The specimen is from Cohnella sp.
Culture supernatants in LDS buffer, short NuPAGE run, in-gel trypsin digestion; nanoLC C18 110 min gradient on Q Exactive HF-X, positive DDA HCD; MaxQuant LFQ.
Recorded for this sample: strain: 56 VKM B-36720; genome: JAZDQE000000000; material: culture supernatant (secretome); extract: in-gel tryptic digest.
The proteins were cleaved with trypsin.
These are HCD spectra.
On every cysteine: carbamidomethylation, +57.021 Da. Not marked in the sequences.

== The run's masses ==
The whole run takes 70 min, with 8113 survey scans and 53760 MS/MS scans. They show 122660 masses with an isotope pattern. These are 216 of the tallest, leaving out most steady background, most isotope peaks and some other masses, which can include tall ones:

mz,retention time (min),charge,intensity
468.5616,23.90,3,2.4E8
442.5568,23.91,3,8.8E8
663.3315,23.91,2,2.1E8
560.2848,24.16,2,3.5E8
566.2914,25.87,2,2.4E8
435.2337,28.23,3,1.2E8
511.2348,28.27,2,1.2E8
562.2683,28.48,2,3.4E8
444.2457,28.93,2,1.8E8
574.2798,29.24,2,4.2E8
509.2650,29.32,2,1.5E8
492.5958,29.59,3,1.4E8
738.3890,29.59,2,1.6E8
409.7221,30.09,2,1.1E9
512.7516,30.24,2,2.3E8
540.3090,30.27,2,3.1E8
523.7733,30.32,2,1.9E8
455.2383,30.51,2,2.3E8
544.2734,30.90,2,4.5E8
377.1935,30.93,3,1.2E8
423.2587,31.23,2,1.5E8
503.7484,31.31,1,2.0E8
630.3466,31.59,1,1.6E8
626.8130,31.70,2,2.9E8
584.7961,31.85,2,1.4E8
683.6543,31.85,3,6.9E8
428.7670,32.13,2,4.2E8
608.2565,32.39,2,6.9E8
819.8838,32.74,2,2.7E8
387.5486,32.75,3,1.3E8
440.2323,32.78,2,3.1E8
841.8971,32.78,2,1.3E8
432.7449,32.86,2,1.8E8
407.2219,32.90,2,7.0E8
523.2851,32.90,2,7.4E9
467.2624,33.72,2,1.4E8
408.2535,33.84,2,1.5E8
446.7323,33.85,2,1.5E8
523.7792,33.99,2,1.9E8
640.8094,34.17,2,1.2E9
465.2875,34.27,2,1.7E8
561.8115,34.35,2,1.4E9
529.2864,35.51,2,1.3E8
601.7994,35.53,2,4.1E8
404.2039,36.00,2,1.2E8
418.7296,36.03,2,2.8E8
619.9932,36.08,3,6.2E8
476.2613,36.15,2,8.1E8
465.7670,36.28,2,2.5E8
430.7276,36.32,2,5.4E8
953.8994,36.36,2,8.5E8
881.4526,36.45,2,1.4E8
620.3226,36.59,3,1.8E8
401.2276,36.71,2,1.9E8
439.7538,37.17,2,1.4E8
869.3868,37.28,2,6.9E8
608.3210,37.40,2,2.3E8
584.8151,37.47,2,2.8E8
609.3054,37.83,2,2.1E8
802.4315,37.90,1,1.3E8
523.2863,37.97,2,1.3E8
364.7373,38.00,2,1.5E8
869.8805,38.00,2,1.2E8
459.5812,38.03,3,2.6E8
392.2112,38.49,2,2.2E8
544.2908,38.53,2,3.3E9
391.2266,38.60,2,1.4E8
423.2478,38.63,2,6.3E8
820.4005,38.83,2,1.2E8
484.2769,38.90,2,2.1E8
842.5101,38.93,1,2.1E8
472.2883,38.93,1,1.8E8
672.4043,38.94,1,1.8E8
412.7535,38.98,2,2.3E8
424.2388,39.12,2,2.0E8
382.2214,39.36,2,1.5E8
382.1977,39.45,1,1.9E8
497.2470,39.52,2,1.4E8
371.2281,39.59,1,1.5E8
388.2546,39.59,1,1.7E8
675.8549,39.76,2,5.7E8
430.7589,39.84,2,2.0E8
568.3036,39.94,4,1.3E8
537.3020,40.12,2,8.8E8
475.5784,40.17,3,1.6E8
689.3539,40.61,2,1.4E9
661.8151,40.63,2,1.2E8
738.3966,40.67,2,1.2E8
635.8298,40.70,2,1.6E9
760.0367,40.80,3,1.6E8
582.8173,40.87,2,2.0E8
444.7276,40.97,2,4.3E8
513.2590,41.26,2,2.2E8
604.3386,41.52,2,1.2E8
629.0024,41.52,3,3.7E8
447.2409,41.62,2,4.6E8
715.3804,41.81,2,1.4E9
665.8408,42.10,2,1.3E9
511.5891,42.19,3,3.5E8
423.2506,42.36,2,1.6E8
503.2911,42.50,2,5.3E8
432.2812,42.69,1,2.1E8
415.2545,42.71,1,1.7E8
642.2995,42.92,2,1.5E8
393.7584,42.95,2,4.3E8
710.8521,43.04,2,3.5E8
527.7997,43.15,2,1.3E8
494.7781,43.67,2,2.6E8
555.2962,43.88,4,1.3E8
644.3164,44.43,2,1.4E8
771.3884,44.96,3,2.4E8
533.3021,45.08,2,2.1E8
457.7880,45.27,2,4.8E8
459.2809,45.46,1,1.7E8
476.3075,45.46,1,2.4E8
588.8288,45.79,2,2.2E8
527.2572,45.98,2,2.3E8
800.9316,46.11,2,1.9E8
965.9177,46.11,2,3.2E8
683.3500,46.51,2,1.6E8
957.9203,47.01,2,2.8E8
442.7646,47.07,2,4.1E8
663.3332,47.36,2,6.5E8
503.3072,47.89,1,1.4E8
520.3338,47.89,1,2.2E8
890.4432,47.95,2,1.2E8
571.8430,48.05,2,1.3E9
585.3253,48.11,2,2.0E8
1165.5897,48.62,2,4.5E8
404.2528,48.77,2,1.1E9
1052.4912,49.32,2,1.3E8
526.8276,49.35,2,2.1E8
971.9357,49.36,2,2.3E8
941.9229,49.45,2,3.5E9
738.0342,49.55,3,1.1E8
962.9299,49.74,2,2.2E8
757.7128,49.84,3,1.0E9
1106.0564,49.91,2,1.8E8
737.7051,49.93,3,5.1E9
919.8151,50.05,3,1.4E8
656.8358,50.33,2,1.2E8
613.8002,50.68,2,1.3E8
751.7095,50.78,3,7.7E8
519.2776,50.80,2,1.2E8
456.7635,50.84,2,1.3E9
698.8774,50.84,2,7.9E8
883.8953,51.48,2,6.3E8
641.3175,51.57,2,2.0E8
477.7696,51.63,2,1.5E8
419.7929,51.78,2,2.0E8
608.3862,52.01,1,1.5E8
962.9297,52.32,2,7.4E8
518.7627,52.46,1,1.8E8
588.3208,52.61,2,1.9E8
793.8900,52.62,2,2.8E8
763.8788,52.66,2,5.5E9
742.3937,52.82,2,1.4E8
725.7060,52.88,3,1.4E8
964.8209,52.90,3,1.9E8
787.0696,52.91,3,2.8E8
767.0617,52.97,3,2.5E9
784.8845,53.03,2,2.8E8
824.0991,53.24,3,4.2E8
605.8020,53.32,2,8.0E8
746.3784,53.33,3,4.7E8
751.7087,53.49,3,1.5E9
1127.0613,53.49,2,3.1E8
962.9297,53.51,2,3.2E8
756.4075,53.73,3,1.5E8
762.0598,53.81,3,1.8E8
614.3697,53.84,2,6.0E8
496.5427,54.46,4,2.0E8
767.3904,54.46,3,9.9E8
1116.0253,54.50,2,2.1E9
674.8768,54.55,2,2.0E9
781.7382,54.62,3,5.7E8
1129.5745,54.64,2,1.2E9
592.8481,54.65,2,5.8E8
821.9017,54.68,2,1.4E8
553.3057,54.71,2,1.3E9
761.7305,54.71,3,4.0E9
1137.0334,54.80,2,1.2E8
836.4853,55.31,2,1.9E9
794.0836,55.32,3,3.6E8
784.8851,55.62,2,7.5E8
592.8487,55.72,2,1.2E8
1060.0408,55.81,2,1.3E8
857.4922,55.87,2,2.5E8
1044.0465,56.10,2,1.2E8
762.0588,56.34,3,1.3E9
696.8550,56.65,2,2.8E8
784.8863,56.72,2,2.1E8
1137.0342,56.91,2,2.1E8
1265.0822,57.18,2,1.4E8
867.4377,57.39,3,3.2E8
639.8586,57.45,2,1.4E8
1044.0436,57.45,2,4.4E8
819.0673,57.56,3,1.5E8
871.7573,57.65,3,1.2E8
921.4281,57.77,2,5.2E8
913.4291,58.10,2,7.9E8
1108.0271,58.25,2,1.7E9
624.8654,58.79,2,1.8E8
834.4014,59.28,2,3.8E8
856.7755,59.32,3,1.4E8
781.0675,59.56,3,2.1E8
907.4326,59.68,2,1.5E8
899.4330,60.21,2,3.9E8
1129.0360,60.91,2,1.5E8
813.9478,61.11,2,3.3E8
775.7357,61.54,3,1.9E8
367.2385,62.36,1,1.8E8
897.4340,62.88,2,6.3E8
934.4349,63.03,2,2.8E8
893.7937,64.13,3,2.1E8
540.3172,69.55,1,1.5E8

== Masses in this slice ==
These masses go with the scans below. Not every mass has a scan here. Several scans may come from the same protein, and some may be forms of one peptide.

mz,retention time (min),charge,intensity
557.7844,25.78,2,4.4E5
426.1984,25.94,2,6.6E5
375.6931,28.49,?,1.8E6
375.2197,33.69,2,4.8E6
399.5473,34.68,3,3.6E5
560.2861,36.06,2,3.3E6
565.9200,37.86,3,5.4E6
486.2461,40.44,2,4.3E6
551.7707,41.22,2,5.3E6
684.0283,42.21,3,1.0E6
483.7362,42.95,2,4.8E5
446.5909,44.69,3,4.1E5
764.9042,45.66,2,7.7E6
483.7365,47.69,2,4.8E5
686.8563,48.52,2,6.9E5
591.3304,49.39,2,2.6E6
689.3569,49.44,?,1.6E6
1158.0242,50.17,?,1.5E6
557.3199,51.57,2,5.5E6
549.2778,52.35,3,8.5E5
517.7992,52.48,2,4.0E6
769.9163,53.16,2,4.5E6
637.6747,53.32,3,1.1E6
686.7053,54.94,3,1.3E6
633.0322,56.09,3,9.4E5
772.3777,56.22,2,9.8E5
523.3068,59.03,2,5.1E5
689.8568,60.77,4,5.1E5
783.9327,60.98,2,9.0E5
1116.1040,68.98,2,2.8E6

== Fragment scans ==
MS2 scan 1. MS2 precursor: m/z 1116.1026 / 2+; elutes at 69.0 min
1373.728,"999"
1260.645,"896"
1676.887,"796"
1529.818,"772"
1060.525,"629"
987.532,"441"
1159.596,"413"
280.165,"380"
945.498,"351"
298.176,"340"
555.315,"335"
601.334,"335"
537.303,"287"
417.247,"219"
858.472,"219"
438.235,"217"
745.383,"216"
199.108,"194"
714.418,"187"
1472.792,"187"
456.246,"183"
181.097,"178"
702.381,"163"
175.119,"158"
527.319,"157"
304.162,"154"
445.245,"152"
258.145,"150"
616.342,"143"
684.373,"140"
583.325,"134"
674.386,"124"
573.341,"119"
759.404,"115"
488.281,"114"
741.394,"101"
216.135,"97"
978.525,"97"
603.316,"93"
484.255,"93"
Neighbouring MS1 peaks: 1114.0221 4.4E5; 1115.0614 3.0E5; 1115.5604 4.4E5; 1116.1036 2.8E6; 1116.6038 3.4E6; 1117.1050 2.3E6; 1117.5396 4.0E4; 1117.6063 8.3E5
Rank 1: TGVPTVFGVLTVDSIEQAIER
Confidence: high
Source protein: 6,7-dimethyl-8-ribityllumazine synthase (ribE, A0ABT6THV8, Cohnella hashimotonis)
Ion assignments: 1373.728 (b14+) | 1260.645 (y11+) | 1676.887 (y15+) | 1529.818 (y14+) | 1060.525 (y9+) | 987.532 (y18++) | 1159.596 (y10+) | 280.165 (int. VPT-H2O) | 945.498 (y8+) | 298.176 (int. VPT) | 555.315 (b6+) | 601.334 (int. PTVFGV) | 537.303 (b6-H2O+) | 417.247 (y3+) | 858.472 (b9+) | 438.235 (b5-H2O+) | 745.383 (y6+) | 199.108 (int. PT) | 1472.792 (y13+) | 456.246 (b5+) | 181.097 (int. PT-H2O) | 702.381 (b7+) | 175.119 (y1+) | 527.319 (a6+) | 304.162 (y2+) | 445.245 (int. PTVF) | 258.145 (b3+) | 616.342 (y5+) | 684.373 (b7-H2O+) | 674.386 (a7+) | 759.404 (b8+) | 488.281 (y4+) | 741.394 (b8-H2O+) | 978.525 (y18-H2O++)

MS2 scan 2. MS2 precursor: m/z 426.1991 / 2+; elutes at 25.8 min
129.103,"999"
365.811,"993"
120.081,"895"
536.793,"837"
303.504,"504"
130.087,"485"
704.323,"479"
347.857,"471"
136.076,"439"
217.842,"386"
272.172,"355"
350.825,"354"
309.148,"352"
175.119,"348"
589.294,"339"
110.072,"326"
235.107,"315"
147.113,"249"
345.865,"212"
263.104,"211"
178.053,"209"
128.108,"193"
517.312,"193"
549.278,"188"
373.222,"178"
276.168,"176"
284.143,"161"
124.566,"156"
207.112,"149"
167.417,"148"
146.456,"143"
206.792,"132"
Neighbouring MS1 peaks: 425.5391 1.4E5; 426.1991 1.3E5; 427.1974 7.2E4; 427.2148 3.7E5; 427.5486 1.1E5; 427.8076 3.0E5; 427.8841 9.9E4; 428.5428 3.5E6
Rank 1: FDESPTR
Confidence: fairly high
Source protein: IMP dehydrogenase (KB449_17555, A0ABT6TIX2, Cohnella hashimotonis)
Ion assignments: 120.081 (imm(F)) | 704.323 (y6+) | 175.119 (y1+) | 589.294 (y5+) | 235.107 (a2+) | 263.104 (b2+) | 373.222 (y3+) | 276.168 (y2+)

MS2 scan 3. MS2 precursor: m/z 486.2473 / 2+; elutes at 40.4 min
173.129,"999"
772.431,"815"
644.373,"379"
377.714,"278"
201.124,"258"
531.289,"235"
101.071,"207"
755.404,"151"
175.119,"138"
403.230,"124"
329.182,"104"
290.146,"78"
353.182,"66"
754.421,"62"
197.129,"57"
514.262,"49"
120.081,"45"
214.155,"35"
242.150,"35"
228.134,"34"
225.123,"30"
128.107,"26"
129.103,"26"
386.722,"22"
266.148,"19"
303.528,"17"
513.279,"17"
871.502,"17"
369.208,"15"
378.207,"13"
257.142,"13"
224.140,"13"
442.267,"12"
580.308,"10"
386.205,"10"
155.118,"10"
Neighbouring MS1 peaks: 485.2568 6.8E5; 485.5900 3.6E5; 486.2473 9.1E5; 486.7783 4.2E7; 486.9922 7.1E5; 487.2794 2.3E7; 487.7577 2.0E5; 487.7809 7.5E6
Rank 1: FNEFISSK
Confidence: low
Source protein: 6,7-dimethyl-8-ribityllumazine synthase (ribE, A0ABT6THV8, Cohnella hashimotonis), if the peptide is right
Ion assignments: 120.081 (imm(F)) | 129.103 (y1-H2O+)

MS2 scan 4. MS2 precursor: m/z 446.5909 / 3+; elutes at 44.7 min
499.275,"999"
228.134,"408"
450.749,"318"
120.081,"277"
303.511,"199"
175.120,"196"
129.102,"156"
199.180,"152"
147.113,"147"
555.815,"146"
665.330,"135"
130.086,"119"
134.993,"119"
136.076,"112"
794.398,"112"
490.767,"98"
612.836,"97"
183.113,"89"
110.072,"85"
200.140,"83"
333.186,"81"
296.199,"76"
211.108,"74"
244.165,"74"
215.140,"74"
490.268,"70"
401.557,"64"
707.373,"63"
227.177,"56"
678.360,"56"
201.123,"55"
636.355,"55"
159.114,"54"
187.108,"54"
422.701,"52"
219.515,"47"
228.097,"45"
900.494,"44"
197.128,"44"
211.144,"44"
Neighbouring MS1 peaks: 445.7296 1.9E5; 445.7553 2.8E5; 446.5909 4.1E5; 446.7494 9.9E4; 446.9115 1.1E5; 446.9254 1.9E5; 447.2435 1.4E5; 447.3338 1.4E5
Rank 1: LNIPPLTEERR
Confidence: high
Source protein: Ribosome-recycling factor (frr, A0ABT6TH82, Cohnella hashimotonis)
Ion assignments: 499.275 (y8++) | 228.134 (b2+) | 450.749 (y7++) | 175.120 (y1+) | 555.815 (y9++) | 490.767 (y8-NH3++) | 612.836 (y10++) | 200.140 (a2+) | 333.186 (y8+++) | 211.108 (b2-NH3+) | 215.140 (int. LT) | 490.268 (y8-H2O++) | 900.494 (y7+) | 197.128 (int. LT-H2O) | 211.144 (int. IP)

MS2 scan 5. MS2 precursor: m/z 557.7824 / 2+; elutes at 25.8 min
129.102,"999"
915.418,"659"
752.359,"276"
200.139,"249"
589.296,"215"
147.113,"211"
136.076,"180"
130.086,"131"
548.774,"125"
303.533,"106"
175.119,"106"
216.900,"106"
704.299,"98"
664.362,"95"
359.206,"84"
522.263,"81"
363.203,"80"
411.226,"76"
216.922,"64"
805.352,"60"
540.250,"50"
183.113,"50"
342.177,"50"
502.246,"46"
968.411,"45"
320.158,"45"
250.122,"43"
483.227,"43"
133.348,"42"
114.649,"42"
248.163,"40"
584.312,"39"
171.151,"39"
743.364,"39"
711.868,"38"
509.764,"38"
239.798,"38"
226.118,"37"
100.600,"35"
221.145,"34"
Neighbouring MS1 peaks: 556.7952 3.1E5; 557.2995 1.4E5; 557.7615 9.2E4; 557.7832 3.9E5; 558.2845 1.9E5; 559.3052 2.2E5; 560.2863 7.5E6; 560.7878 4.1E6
Rank 1: AKYYTEPSR
Confidence: high
Source protein: IMP dehydrogenase (KB449_17555, A0ABT6TIX2, Cohnella hashimotonis)
Ion assignments: 915.418 (y7+) | 752.359 (y6+) | 200.139 (b2+) | 589.296 (y5+) | 136.076 (imm(Y)) | 548.774 (prec-H2O++) | 175.119 (y1+) | 359.206 (y3+) | 522.263 (y8++) | 363.203 (b3+) | 183.113 (b2-NH3+) | 342.177 (y3-NH3+)

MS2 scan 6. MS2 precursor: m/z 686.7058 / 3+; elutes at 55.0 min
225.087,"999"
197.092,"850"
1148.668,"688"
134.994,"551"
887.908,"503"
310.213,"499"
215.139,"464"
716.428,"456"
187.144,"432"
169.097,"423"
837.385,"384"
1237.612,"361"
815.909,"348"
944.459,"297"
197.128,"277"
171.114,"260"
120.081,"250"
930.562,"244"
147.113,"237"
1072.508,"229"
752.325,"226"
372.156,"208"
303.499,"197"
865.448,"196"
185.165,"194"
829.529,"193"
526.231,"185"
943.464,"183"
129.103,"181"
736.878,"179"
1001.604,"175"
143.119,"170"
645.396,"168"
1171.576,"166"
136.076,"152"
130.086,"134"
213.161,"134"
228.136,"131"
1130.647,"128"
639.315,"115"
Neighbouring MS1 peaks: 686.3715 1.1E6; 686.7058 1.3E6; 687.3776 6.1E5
Rank 1: ITLVSATSLVEGGAHDVM[Oxidation]IK selected as M+1
Confidence: fairly high
Source protein: IMP dehydrogenase (KB449_17555, A0ABT6TIX2, Cohnella hashimotonis)
Ion assignments: 310.213 (b3-H2O+) | 215.139 (b2+) | 187.144 (a2+) | 815.909 (y16++) | 944.459 (y9+ 13C) | 197.128 (b2-H2O+) | 147.113 (y1+) | 1072.508 (y10+) | 865.448 (y17++) | 943.464 (y9+) | 129.103 (y1-H2O+) | 736.878 (y14++) | 1171.576 (y11+) | 130.086 (y1-NH3+)

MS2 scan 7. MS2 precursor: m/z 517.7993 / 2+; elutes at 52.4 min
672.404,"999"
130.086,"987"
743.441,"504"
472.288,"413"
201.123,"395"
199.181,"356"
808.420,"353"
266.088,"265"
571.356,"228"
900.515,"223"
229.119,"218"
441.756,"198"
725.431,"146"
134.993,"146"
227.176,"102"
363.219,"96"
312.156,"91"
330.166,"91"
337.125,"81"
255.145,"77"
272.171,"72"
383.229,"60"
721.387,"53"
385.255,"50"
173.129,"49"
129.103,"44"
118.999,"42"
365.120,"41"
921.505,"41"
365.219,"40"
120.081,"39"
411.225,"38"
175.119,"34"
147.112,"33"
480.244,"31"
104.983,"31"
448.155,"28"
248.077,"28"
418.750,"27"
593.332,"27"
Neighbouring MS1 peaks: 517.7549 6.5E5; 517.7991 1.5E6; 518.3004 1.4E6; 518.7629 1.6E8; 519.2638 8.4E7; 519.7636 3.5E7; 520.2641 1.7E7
Rank 1: LLSGALDAFK
Confidence: high
Source protein: 6,7-dimethyl-8-ribityllumazine synthase (ribE, A0ABT6THV8, Cohnella hashimotonis)
Ion assignments: 130.086 (y1-NH3+) | 199.181 (a2+) | 808.420 (y8+) | 227.176 (b2+) | 721.387 (y7+) | 129.103 (y1-H2O+) | 921.505 (y9+) | 365.219 (y3+) | 120.081 (imm(F)) | 147.112 (y1+) | 480.244 (y4+) | 593.332 (y5+)

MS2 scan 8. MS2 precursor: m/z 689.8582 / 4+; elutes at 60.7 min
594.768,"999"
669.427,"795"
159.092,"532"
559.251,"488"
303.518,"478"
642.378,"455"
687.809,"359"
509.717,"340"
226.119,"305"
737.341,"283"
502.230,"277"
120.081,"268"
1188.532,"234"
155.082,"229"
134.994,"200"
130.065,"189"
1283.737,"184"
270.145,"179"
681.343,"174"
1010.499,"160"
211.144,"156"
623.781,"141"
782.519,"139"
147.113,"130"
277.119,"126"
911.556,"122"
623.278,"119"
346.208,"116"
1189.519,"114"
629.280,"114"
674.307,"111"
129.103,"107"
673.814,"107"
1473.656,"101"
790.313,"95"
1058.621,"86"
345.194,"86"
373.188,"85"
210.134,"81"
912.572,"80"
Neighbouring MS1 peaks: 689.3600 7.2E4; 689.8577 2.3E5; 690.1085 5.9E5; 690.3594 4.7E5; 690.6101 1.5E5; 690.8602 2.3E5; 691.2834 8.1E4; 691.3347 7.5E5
Rank 1: HGAED[Methyl]HEVEVAWVPGAFEIPLIAQK
Confidence: low
Competing matches: HGAE[Methyl]DHEVEVAWVPGAFEIPLIAQK, very low; HGAEDHE[Methyl]VEVAWVPGAFEIPLIAQK, very low
These differ only in where the modification sits.
Source protein: 6,7-dimethyl-8-ribityllumazine synthase (ribE, A0ABT6THV8, Cohnella hashimotonis)
Ion assignments under the best match: 594.768 (b11++) | 669.427 (y6+) | 159.092 (imm(W)) | 559.251 (b10++) | 642.378 (y12++) | 687.809 (b12++) | 509.717 (b9++) | 226.119 (int. PGA) | 737.341 (b13++) | 502.230 (int. PGAFE) | 120.081 (imm(F)) | 1188.532 (b11+) | 155.082 (int. PG) | 1283.737 (y12+) | 211.144 (int. IP) | 782.519 (y7+) | 147.113 (y1+) | 277.119 (int. FE) | 911.556 (y8+) | 346.208 (y3+) | 129.103 (y1-H2O+) | 1473.656 (b13+) | 790.313 (b7+) | 1058.621 (y9+) | 373.188 (int. PGAF)

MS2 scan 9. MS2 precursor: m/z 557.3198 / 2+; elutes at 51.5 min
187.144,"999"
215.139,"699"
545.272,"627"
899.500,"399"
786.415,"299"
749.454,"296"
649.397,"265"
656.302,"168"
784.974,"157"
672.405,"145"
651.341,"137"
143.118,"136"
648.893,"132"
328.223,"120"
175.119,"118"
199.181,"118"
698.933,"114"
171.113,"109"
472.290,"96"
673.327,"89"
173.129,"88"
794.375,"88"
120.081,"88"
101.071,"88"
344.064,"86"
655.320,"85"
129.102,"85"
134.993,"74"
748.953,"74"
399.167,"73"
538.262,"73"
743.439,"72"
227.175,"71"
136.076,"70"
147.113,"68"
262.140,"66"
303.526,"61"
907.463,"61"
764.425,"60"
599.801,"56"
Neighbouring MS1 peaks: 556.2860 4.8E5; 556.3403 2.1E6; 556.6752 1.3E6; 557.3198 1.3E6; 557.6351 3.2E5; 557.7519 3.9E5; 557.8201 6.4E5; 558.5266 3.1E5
Rank 1: TLIIQPWDK
Confidence: high
Source protein: Ribosome-recycling factor (frr, A0ABT6TH82, Cohnella hashimotonis)
Ion assignments: 187.144 (a2+) | 215.139 (b2+) | 545.272 (y4+) | 899.500 (y7+) | 786.415 (y6+) | 649.397 (b6-NH3+) | 656.302 (y5-NH3+) | 328.223 (b3+) | 199.181 (int. LI-CO) | 673.327 (y5+) | 101.071 (imm(Q)) | 655.320 (y5-H2O+) | 129.102 (y1-H2O+) | 399.167 (int. PWD) | 227.175 (int. LI) | 147.113 (y1+) | 262.140 (y2+)

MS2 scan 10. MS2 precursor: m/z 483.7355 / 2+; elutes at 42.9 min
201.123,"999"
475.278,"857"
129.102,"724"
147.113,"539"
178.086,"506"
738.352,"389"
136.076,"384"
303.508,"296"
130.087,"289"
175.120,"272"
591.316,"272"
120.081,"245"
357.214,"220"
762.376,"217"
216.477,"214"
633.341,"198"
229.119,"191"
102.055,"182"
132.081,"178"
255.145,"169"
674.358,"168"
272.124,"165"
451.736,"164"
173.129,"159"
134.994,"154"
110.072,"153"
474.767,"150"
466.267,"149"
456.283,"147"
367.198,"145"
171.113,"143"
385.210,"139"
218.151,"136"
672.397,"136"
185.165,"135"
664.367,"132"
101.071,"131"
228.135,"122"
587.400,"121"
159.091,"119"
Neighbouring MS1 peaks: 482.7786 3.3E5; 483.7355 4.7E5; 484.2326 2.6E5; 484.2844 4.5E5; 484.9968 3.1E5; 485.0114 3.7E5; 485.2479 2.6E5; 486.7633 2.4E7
Rank 1: DLM[Oxidation]MEIAK
Confidence: fairly high
Competing matches: DLMM[Oxidation]EIAK, very low
These differ only in where the modification sits.
Source protein: Probable DNA-directed RNA polymerase subunit delta (rpoE, A0ABT6TPU6, Cohnella hashimotonis)
Ion assignments under the best match: 201.123 (a2+) | 129.102 (y1-H2O+) | 147.113 (y1+) | 738.352 (y6+) | 130.087 (y1-NH3+) | 591.316 (y5+) | 229.119 (b2+) | 102.055 (imm(E)) | 674.358 (y6-CH4SO+) | 451.736 (prec-CH4SO++) | 218.151 (y2+)

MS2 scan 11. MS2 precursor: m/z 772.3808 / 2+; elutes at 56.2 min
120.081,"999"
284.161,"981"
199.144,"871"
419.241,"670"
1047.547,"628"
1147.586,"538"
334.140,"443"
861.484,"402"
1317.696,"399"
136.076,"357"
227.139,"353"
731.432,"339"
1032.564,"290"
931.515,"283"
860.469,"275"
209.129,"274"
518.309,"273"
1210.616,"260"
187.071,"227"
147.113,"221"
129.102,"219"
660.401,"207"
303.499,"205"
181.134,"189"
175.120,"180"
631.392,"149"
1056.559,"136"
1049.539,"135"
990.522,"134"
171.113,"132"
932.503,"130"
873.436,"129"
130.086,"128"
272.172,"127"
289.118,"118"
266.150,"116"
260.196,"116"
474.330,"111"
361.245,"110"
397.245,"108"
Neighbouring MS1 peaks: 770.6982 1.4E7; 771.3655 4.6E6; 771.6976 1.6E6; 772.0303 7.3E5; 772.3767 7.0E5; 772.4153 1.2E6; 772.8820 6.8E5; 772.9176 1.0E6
Rank 1: DAFYGETEIVPFR
Confidence: fairly high
Source protein: Aminotransferase class V-fold PLP-dependent enzyme (KB449_16020, A0ABT6TI26, Cohnella hashimotonis)
Ion assignments: 120.081 (imm(F)) | 419.241 (y3+) | 1047.547 (y9+) | 334.140 (b3+) | 861.484 (y7+) | 136.076 (imm(Y)) | 518.309 (y4+) | 1210.616 (y10+) | 187.071 (b2+) | 175.120 (y1+) | 631.392 (y5+) | 990.522 (y8+)

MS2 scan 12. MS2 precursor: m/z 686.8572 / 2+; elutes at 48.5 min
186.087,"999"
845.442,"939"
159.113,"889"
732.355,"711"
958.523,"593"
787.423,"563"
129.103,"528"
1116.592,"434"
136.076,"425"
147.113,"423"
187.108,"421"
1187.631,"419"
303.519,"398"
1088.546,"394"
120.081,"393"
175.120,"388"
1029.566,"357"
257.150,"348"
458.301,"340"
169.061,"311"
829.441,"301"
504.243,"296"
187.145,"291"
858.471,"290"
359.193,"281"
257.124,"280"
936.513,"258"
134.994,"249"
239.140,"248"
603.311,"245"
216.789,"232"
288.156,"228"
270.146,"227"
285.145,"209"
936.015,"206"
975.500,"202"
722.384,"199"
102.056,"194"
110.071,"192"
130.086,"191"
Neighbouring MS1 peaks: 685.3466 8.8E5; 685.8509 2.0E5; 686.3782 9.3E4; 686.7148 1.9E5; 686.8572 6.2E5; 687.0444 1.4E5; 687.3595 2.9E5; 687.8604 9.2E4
Rank 1: GQASALIEVAEER
Confidence: high
Source protein: IMP dehydrogenase (KB449_17555, A0ABT6TIX2, Cohnella hashimotonis)
Ion assignments: 186.087 (b2+) | 845.442 (y7+) | 732.355 (y6+) | 958.523 (y8+) | 1116.592 (y10+) | 1187.631 (y11+) | 175.120 (y1+) | 1029.566 (y9+) | 169.061 (b2-NH3+) | 504.243 (y4+) | 257.124 (b3+) | 603.311 (y5+) | 102.056 (imm(E))

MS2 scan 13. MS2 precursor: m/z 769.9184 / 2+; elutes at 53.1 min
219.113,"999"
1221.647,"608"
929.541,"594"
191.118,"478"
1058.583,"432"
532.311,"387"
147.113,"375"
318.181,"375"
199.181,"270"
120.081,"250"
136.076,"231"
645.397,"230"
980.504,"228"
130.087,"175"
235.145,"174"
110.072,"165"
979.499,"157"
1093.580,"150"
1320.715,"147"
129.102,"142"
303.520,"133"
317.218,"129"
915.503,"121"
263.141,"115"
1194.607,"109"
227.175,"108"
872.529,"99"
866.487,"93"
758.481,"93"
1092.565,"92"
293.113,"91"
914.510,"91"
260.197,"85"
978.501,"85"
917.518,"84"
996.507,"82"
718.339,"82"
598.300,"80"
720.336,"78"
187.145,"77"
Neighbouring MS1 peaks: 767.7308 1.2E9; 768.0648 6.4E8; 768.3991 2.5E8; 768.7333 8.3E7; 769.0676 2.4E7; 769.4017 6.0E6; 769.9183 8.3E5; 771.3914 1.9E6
Rank 1: AFVYEGNLISQGLK
Confidence: high
Source protein: 6,7-dimethyl-8-ribityllumazine synthase (ribE, A0ABT6THV8, Cohnella hashimotonis)
Ion assignments: 219.113 (b2+) | 1221.647 (y11+) | 929.541 (y9+) | 191.118 (a2+) | 1058.583 (y10+) | 532.311 (y5+) | 147.113 (y1+) | 318.181 (b3+) | 199.181 (int. LI-CO) | 120.081 (imm(F)) | 136.076 (imm(Y)) | 645.397 (y6+) | 130.087 (y1-NH3+) | 235.145 (int. VY-CO) | 1320.715 (y12+) | 129.102 (y1-H2O+) | 317.218 (y3+) | 263.141 (int. VY) | 227.175 (int. LI) | 872.529 (y8+) | 758.481 (y7+) | 293.113 (int. YE) | 260.197 (y2+)

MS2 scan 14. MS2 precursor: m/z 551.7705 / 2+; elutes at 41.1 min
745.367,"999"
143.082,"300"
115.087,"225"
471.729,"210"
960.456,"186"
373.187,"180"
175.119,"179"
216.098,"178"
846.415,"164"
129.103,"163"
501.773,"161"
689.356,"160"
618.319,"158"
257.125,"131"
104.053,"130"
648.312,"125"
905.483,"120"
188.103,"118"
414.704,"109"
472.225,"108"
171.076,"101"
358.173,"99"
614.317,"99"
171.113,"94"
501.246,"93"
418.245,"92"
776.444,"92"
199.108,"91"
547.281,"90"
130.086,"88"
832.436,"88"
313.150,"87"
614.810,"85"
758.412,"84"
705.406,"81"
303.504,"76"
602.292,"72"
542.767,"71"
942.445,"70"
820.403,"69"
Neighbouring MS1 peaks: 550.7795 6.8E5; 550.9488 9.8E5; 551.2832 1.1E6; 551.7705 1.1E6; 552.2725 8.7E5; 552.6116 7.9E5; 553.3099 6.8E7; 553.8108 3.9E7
Rank 1: AANTPFYYR
Confidence: high
Source protein: Probable DNA-directed RNA polymerase subunit delta (rpoE, A0ABT6TPU6, Cohnella hashimotonis)
Ion assignments: 745.367 (y5+) | 143.082 (b2+) | 115.087 (a2+) | 471.729 (y7-H2O++) | 960.456 (y7+) | 373.187 (y5++) | 175.119 (y1+) | 216.098 (int. NT) | 846.415 (y6+) | 257.125 (b3+) | 648.312 (y4+) | 188.103 (int. NT-CO) | 414.704 (y6-H2O++) | 472.225 (y7-NH3++) | 358.173 (b4+) | 171.113 (int. TP-CO) | 501.246 (y3+) | 199.108 (int. TP) | 313.150 (int. NTP) | 602.292 (b6+) | 542.767 (prec-H2O++) | 942.445 (y7-H2O+)

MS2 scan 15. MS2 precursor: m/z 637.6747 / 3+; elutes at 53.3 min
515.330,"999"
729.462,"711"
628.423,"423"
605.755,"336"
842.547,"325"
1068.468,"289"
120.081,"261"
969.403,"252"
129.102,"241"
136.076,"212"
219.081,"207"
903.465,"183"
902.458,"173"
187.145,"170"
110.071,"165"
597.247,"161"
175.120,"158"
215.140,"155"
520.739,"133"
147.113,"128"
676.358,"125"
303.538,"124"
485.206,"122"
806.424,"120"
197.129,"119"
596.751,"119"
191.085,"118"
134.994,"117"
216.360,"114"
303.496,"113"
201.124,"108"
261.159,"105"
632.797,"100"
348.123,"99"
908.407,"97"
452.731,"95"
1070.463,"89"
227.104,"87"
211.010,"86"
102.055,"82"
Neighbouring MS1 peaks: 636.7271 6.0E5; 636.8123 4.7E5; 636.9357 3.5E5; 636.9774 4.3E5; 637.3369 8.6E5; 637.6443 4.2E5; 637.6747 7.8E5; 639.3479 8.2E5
Rank 1: M[Oxidation]AESGKYDAVITLGAVIR selected as M+1
Confidence: fairly high
Source protein: 6,7-dimethyl-8-ribityllumazine synthase (ribE, A0ABT6THV8, Cohnella hashimotonis)
Ion assignments: 515.330 (y5+) | 729.462 (y7+) | 628.423 (y6+) | 842.547 (y8+) | 1068.468 (b10+) | 969.403 (b9+) | 136.076 (imm(Y)) | 219.081 (b2+) | 187.145 (int. IT-CO) | 175.120 (y1+) | 215.140 (int. IT) | 485.206 (b9++) | 197.129 (int. IT-H2O) | 191.085 (a2+) | 632.797 (b12-H2O++) | 348.123 (b3+) | 102.055 (imm(E))

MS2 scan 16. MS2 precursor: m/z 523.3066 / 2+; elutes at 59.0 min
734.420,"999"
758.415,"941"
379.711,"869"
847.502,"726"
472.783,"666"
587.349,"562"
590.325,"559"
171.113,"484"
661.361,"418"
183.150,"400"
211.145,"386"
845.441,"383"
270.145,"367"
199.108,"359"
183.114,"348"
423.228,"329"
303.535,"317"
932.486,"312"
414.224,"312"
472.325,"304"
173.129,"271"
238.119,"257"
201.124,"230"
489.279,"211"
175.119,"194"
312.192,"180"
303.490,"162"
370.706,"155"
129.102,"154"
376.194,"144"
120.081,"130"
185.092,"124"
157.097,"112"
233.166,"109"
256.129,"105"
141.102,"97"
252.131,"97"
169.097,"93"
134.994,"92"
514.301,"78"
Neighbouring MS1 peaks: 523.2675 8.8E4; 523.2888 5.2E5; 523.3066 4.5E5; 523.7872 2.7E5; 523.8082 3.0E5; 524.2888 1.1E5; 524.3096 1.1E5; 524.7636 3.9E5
Rank 1: TPLFDALLR
Confidence: high
Source protein: Aminotransferase class V-fold PLP-dependent enzyme (KB449_16020, A0ABT6TI26, Cohnella hashimotonis)
Ion assignments: 734.420 (y6+) | 758.415 (b7+) | 847.502 (y7+) | 472.783 (y8++) | 587.349 (y5+) | 171.113 (a2+) | 183.150 (int. PL-CO) | 211.145 (int. PL) | 199.108 (b2+) | 472.325 (y4+) | 175.119 (y1+) | 312.192 (b3+) | 120.081 (imm(F)) | 514.301 (prec-H2O++)
Apparently also in the isolation window: LSSPATLNSR (2+, m/z 523.28): 201.124 (b2+) | 376.194 (y3+) | 489.279 (y4+) | 590.325 (y5+) | 661.361 (y6+) | 932.486 (y9+)

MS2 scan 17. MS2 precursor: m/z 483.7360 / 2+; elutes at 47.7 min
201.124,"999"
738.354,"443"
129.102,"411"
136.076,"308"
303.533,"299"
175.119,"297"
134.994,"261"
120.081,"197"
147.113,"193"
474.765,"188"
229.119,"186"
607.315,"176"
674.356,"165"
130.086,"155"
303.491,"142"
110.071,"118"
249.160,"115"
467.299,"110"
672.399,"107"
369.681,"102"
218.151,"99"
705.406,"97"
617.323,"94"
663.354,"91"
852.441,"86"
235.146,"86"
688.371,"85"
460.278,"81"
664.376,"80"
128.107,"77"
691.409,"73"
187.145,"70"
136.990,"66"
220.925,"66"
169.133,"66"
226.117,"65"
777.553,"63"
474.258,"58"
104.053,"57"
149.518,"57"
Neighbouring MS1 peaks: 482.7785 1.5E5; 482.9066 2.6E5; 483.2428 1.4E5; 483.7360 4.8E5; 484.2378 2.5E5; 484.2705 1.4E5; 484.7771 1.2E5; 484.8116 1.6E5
The same precursor as scan 10, but 5 min later. A modification may sit on another residue here, which would move the fragments between the two sites. The peaks in common include that scan's b2+, y1+, y2+ and y6+.
Rank 1: DLMM[Oxidation]EIAK
Confidence: high
Source protein: Probable DNA-directed RNA polymerase subunit delta (rpoE, A0ABT6TPU6, Cohnella hashimotonis)
Ion assignments: 201.124 (a2+) | 738.354 (y6+) | 129.102 (y1-H2O+) | 147.113 (y1+) | 229.119 (b2+) | 607.315 (y5+) | 674.356 (y6-CH4SO+) | 130.086 (y1-NH3+) | 369.681 (y6++) | 218.151 (y2+) | 460.278 (y4+) | 104.053 (imm(M))

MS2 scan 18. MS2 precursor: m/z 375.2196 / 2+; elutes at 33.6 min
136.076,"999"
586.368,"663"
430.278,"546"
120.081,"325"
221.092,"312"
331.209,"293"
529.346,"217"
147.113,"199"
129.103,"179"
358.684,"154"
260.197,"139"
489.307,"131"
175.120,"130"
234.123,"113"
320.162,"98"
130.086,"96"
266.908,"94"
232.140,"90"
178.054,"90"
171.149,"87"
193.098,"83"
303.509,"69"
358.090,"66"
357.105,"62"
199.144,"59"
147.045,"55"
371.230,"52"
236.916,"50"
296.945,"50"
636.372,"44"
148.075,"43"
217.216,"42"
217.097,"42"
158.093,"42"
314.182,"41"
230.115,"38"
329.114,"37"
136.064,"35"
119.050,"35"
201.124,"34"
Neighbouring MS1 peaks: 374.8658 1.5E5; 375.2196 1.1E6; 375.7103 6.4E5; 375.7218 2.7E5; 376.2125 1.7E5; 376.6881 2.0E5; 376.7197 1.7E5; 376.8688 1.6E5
Rank 1: YGVVVGR
Confidence: high
Source protein: 6,7-dimethyl-8-ribityllumazine synthase (ribE, A0ABT6THV8, Cohnella hashimotonis)
Ion assignments: 136.076 (imm(Y)) | 586.368 (y6+) | 430.278 (y4+) | 221.092 (b2+) | 331.209 (y3+) | 529.346 (y5+) | 175.120 (y1+) | 320.162 (b3+) | 232.140 (y2+) | 171.149 (int. VV-CO) | 193.098 (a2+) | 199.144 (int. VV) | 158.093 (y1-NH3+) | 314.182 (y3-NH3+)

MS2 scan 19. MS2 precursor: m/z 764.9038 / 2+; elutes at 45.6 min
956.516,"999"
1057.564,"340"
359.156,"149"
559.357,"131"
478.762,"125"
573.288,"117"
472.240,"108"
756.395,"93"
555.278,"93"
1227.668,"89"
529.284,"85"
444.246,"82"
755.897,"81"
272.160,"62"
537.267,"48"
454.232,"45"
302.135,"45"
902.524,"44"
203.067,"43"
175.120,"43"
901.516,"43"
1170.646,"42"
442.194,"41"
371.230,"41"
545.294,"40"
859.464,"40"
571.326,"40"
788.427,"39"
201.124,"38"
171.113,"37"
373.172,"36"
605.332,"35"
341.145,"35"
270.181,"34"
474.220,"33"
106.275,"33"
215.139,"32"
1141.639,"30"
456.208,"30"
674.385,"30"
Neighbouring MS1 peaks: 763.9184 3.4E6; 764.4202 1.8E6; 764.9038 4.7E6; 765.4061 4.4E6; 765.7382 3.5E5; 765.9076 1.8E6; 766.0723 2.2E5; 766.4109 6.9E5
Rank 1: SDVGLTPANDGTIIR
Confidence: high
Source protein: Ribosome-recycling factor (frr, A0ABT6TH82, Cohnella hashimotonis)
Ion assignments: 956.516 (y9+) | 1057.564 (y10+) | 359.156 (b4+) | 559.357 (y5+) | 478.762 (y9++) | 573.288 (b6+) | 472.240 (b5+) | 756.395 (prec-NH3++) | 555.278 (b6-H2O+) | 1227.668 (y12+) | 529.284 (y10++) | 444.246 (a5+) | 755.897 (prec-H2O++) | 272.160 (int. GLT) | 454.232 (b5-H2O+) | 302.135 (b3+) | 203.067 (b2+) | 175.120 (y1+) | 1170.646 (y11+) | 371.230 (int. VGLT) | 545.294 (a6+) | 859.464 (y8+) | 788.427 (y7+) | 171.113 (int. GL) | 605.332 (y12-H2O++) | 341.145 (b4-H2O+) | 270.181 (int. VGL) | 215.139 (int. LT) | 674.385 (y6+)

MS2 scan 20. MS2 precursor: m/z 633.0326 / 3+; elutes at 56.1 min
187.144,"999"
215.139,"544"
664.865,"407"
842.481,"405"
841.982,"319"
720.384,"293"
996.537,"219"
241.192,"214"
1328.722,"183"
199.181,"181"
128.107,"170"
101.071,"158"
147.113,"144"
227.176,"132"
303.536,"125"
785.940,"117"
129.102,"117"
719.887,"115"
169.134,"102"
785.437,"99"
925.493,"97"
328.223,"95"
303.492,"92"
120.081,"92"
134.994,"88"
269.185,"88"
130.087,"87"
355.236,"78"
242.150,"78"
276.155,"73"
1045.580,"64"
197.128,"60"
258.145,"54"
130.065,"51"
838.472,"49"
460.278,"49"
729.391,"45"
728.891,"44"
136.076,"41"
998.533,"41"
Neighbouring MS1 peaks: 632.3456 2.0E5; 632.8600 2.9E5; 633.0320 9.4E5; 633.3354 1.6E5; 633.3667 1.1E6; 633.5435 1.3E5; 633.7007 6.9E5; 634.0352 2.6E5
Against scan 9, this peptide measures about 783.45 Da heavier. Shared peaks include that scan's b2+, b3+ and y1+. Shifted by that mass: that scan's y4+ to 1328.722 (y12+ here).
Rank 1: TLIIQPWDKSALAAIEK
Confidence: high
Source protein: Ribosome-recycling factor (frr, A0ABT6TH82, Cohnella hashimotonis)
Ion assignments: 187.144 (a2+) | 215.139 (b2+) | 664.865 (y12++) | 842.481 (y15++ 13C) | 841.982 (y15++) | 720.384 (y13-NH3++) | 1328.722 (y12+) | 199.181 (int. LI-CO) | 101.071 (imm(Q)) | 147.113 (y1+) | 227.176 (int. LI) | 785.940 (y14++ 13C) | 129.102 (y1-H2O+) | 719.887 (y13-H2O++) | 785.437 (y14++) | 328.223 (b3+) | 130.087 (y1-NH3+) | 355.236 (int. IIQ) | 242.150 (int. IQ) | 276.155 (y2+) | 197.128 (b2-H2O+) | 258.145 (y2-H2O+) | 460.278 (y4+) | 729.391 (y13++ 13C) | 728.891 (y13++)

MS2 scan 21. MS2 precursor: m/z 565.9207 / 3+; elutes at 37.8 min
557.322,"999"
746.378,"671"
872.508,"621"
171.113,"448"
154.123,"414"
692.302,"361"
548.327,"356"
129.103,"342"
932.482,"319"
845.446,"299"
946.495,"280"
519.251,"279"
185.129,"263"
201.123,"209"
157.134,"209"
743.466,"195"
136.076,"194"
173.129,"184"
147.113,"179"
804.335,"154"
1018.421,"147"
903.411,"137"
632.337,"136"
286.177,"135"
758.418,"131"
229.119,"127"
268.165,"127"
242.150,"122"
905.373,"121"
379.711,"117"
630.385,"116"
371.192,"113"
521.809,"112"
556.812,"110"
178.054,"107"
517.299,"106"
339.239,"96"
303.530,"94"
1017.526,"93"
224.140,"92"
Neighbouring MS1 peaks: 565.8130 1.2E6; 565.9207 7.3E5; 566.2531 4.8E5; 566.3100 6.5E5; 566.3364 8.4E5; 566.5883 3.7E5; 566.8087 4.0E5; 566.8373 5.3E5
Rank 1: GSTPHFDYVCNEAAK
Confidence: low
Source protein: 6,7-dimethyl-8-ribityllumazine synthase (ribE, A0ABT6THV8, Cohnella hashimotonis), if the peptide is right
Ion assignments: 692.302 (y6+) | 129.103 (y1-H2O+) | 201.123 (y2-NH3+) | 136.076 (imm(Y)) | 147.113 (y1+) | 905.373 (b8+)

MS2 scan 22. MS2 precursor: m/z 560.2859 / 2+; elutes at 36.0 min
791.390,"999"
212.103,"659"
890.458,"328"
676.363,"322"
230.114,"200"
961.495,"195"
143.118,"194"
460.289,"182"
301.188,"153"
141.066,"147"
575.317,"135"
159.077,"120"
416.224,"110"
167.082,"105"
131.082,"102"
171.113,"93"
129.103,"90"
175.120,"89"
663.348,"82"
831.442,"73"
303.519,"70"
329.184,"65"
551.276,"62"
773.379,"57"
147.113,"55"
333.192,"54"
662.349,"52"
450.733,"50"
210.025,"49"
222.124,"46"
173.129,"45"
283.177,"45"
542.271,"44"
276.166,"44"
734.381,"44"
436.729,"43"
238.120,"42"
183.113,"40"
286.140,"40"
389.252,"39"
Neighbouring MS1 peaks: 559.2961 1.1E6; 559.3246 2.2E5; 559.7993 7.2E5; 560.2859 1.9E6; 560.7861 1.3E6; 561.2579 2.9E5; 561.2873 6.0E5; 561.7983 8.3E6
Rank 1: no peptide assigned

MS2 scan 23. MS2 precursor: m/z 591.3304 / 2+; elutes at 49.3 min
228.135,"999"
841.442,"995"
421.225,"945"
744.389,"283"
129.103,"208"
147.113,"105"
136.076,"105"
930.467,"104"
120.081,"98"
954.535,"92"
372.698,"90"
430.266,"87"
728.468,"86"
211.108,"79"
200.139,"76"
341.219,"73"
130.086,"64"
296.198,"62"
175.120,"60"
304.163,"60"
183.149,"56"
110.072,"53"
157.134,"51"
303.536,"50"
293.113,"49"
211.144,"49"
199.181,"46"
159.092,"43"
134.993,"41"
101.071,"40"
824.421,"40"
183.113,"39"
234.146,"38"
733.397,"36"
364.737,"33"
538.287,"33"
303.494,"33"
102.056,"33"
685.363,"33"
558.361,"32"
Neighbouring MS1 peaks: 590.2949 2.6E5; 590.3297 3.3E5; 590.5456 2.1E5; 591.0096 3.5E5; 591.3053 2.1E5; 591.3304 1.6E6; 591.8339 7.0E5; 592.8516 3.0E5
Against scan 4, this peptide measures about 156.10 Da lighter. Recurring here: scan 4's b2+ and y1+. Moved by the same mass, divided by the ion's charge: scan 4's y7+ to 744.389 (y6+ here), y7++ to 372.698 (y6++ here), y8++ to 421.225 (y7++ here).
Rank 1: LNIPPLTEER
Confidence: high
Source protein: Ribosome-recycling factor (frr, A0ABT6TH82, Cohnella hashimotonis)
Ion assignments: 228.135 (b2+) | 841.442 (y7+) | 421.225 (y7++) | 744.389 (y6+) | 954.535 (y8+) | 372.698 (y6++) | 211.108 (b2-NH3+) | 200.139 (a2+) | 341.219 (b3+) | 175.120 (y1+) | 304.163 (y2+) | 183.149 (int. IP-CO) | 211.144 (int. IP) | 824.421 (y7-NH3+) | 538.287 (int. PPLTE) | 102.056 (imm(E))

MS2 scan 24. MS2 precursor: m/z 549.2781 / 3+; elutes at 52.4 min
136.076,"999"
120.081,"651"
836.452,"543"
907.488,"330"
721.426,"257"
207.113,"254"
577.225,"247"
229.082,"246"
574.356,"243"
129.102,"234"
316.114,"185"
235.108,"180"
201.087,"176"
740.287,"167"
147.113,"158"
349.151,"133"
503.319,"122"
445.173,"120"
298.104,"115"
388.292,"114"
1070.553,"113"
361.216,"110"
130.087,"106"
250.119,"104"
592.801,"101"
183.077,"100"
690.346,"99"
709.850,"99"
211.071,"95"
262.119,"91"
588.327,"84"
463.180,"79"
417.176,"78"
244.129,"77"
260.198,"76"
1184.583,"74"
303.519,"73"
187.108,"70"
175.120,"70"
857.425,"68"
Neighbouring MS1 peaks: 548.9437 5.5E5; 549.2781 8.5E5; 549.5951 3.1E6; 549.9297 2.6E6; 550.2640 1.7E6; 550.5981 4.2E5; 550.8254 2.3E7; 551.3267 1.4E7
Rank 1: HLGITGYDAENWLR selected as M+1
Confidence: low
Source protein: Aminotransferase class V-fold PLP-dependent enzyme (KB449_16020, A0ABT6TI26, Cohnella hashimotonis), if the peptide is right
Ion assignments: 136.076 (imm(Y)) | 588.327 (y4+) | 175.120 (y1+) | 857.425 (b8+)

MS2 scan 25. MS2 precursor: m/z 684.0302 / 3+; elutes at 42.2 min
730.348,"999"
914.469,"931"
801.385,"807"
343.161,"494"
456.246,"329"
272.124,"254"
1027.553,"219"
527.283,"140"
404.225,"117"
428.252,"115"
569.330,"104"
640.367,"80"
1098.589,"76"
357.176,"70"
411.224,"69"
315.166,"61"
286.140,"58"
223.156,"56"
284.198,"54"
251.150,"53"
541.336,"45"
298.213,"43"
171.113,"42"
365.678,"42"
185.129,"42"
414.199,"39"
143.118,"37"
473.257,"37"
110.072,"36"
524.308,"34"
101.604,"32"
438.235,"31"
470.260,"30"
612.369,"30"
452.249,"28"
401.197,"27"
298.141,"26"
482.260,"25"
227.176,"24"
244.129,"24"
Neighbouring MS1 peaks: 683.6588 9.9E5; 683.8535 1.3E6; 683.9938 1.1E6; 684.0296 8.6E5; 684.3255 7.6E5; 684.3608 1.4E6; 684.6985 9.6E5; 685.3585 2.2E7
Rank 1: HIYAVGSNPEAAHLSGISVK
Confidence: low
Source protein: Xylose transport system permease protein XylH (gguB, A0ABT6TM82, Cohnella hashimotonis), if the peptide is right
Ion assignments: 223.156 (a2+) | 251.150 (b2+) | 110.072 (imm(H))

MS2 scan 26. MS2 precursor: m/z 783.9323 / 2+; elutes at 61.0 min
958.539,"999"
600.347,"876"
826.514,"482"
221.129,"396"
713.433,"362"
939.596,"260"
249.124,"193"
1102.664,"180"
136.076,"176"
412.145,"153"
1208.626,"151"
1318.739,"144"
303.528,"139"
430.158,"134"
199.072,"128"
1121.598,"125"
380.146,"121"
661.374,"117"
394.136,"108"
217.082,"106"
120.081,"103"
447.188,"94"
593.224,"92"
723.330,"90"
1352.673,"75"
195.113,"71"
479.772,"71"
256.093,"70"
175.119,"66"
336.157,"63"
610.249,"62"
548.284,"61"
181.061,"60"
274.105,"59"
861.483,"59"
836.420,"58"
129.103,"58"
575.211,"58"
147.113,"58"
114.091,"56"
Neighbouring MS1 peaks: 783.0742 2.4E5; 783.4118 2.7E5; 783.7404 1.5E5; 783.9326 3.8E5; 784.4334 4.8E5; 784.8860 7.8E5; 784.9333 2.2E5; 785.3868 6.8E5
Rank 1: TFSEYLLIPNLTR
Confidence: high
Source protein: IMP dehydrogenase (KB449_17555, A0ABT6TIX2, Cohnella hashimotonis)
Ion assignments: 600.347 (y5+) | 826.514 (y7+) | 221.129 (a2+) | 713.433 (y6+) | 939.596 (y8+) | 249.124 (b2+) | 1102.664 (y9+) | 136.076 (imm(Y)) | 1318.739 (y11+) | 199.072 (int. SE-H2O) | 380.146 (int. SEY) | 217.082 (int. SE) | 120.081 (imm(F)) | 447.188 (b4-H2O+) | 723.330 (b6-H2O+) | 175.119 (y1+) | 336.157 (b3+) | 610.249 (b5-H2O+) | 836.420 (b7-H2O+)

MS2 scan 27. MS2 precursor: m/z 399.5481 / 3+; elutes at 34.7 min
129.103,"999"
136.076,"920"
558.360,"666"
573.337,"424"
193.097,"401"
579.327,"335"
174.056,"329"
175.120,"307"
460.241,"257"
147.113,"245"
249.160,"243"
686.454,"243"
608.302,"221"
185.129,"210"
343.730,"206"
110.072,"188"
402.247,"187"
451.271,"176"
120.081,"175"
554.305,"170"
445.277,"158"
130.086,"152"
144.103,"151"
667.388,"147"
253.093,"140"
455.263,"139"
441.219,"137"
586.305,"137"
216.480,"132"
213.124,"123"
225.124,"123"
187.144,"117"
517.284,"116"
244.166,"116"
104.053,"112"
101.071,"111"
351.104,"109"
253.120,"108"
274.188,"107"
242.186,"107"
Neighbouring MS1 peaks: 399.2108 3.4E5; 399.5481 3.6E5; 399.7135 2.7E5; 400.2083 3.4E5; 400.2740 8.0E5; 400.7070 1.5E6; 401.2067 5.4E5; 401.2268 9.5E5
Rank 1: YIDHLLHER selected as M+1
Confidence: fairly high
Source protein: Riboflavin synthase (ribE, A0ABT6TGI8, Cohnella hashimotonis)
Ion assignments: 136.076 (imm(Y)) | 175.120 (y1+) | 460.241 (y7++) | 249.160 (a2+) | 110.072 (imm(H)) | 554.305 (y4+) | 667.388 (y5+) | 441.219 (y3+)

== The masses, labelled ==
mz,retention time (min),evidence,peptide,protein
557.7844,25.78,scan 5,AKYYTEPSR,IMP dehydrogenase (A0ABT6TIX2)
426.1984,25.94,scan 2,FDESPTR,IMP dehydrogenase (A0ABT6TIX2)
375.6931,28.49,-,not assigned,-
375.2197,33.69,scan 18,YGVVVGR,ribE
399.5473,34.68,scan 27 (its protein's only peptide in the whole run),YIDHLLHER selected as M+1,ribE (rests on one peptide)
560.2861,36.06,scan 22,not assigned,-
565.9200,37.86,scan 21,GSTPHFDYVCNEAAK (uncertain),"ribE, if the peptide is right"
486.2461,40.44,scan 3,FNEFISSK (uncertain),"ribE, if the peptide is right"
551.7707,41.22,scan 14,AANTPFYYR,rpoE
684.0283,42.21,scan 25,HIYAVGSNPEAAHLSGISVK (uncertain),"gguB, if the peptide is right"
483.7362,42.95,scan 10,DLM[Oxidation]MEIAK (site uncertain),rpoE
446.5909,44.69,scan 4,LNIPPLTEERR,frr
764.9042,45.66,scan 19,SDVGLTPANDGTIIR,frr
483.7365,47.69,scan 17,DLMM[Oxidation]EIAK,rpoE
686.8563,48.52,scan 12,GQASALIEVAEER,IMP dehydrogenase (A0ABT6TIX2)
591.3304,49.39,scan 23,LNIPPLTEER,frr
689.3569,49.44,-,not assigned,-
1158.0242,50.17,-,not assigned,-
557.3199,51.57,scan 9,TLIIQPWDK,frr
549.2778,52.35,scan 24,HLGITGYDAENWLR selected as M+1 (uncertain),"Aminotransferase class V-fold PLP-dependent enzyme (A0ABT6TI26), if the peptide is right"
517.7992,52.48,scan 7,LLSGALDAFK,ribE
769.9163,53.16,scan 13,AFVYEGNLISQGLK,ribE
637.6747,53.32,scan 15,M[Oxidation]AESGKYDAVITLGAVIR selected as M+1,ribE
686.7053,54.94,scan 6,ITLVSATSLVEGGAHDVM[Oxidation]IK selected as M+1,IMP dehydrogenase (A0ABT6TIX2)
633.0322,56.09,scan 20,TLIIQPWDKSALAAIEK,frr
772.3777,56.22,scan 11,DAFYGETEIVPFR,Aminotransferase class V-fold PLP-dependent enzyme (A0ABT6TI26)
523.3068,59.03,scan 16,TPLFDALLR,Aminotransferase class V-fold PLP-dependent enzyme (A0ABT6TI26)
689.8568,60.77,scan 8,HGAED[Methyl]HEVEVAWVPGAFEIPLIAQK (site uncertain),ribE
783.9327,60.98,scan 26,TFSEYLLIPNLTR,IMP dehydrogenase (A0ABT6TIX2)
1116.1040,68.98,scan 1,TGVPTVFGVLTVDSIEQAIER,ribE

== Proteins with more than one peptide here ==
- Scans 1, 7, 8, 13, 15 and 18: 6 peptides of 6,7-dimethyl-8-ribityllumazine synthase (ribE, A0ABT6THV8, Cohnella hashimotonis). These scans cover residues 2-22, 31-40, 42-84 and 108-128 of its 156 residues. Scans 3 and 21 may belong here too.
- Scans 2, 5, 6, 12 and 26: 5 peptides of IMP dehydrogenase (KB449_17555, A0ABT6TIX2, Cohnella hashimotonis). These scans cover residues 2-23, 328-340, 385-391 and 473-492 of its 499 residues.
- Scans 4, 9, 19, 20 and 23: 5 peptides of Ribosome-recycling factor (frr, A0ABT6TH82, Cohnella hashimotonis). These scans cover residues 64-80 and 85-110 of its 184 residues.
- Scans 10, 14 and 17: 2 peptides of Probable DNA-directed RNA polymerase subunit delta (rpoE, A0ABT6TPU6, Cohnella hashimotonis). These scans cover residues 29-45 of its 196 residues.
- Scans 11 and 16: 2 peptides of Aminotransferase class V-fold PLP-dependent enzyme (KB449_16020, A0ABT6TI26, Cohnella hashimotonis). These scans cover residues 6-14 and 411-423 of its 489 residues. Scan 24 may belong here too.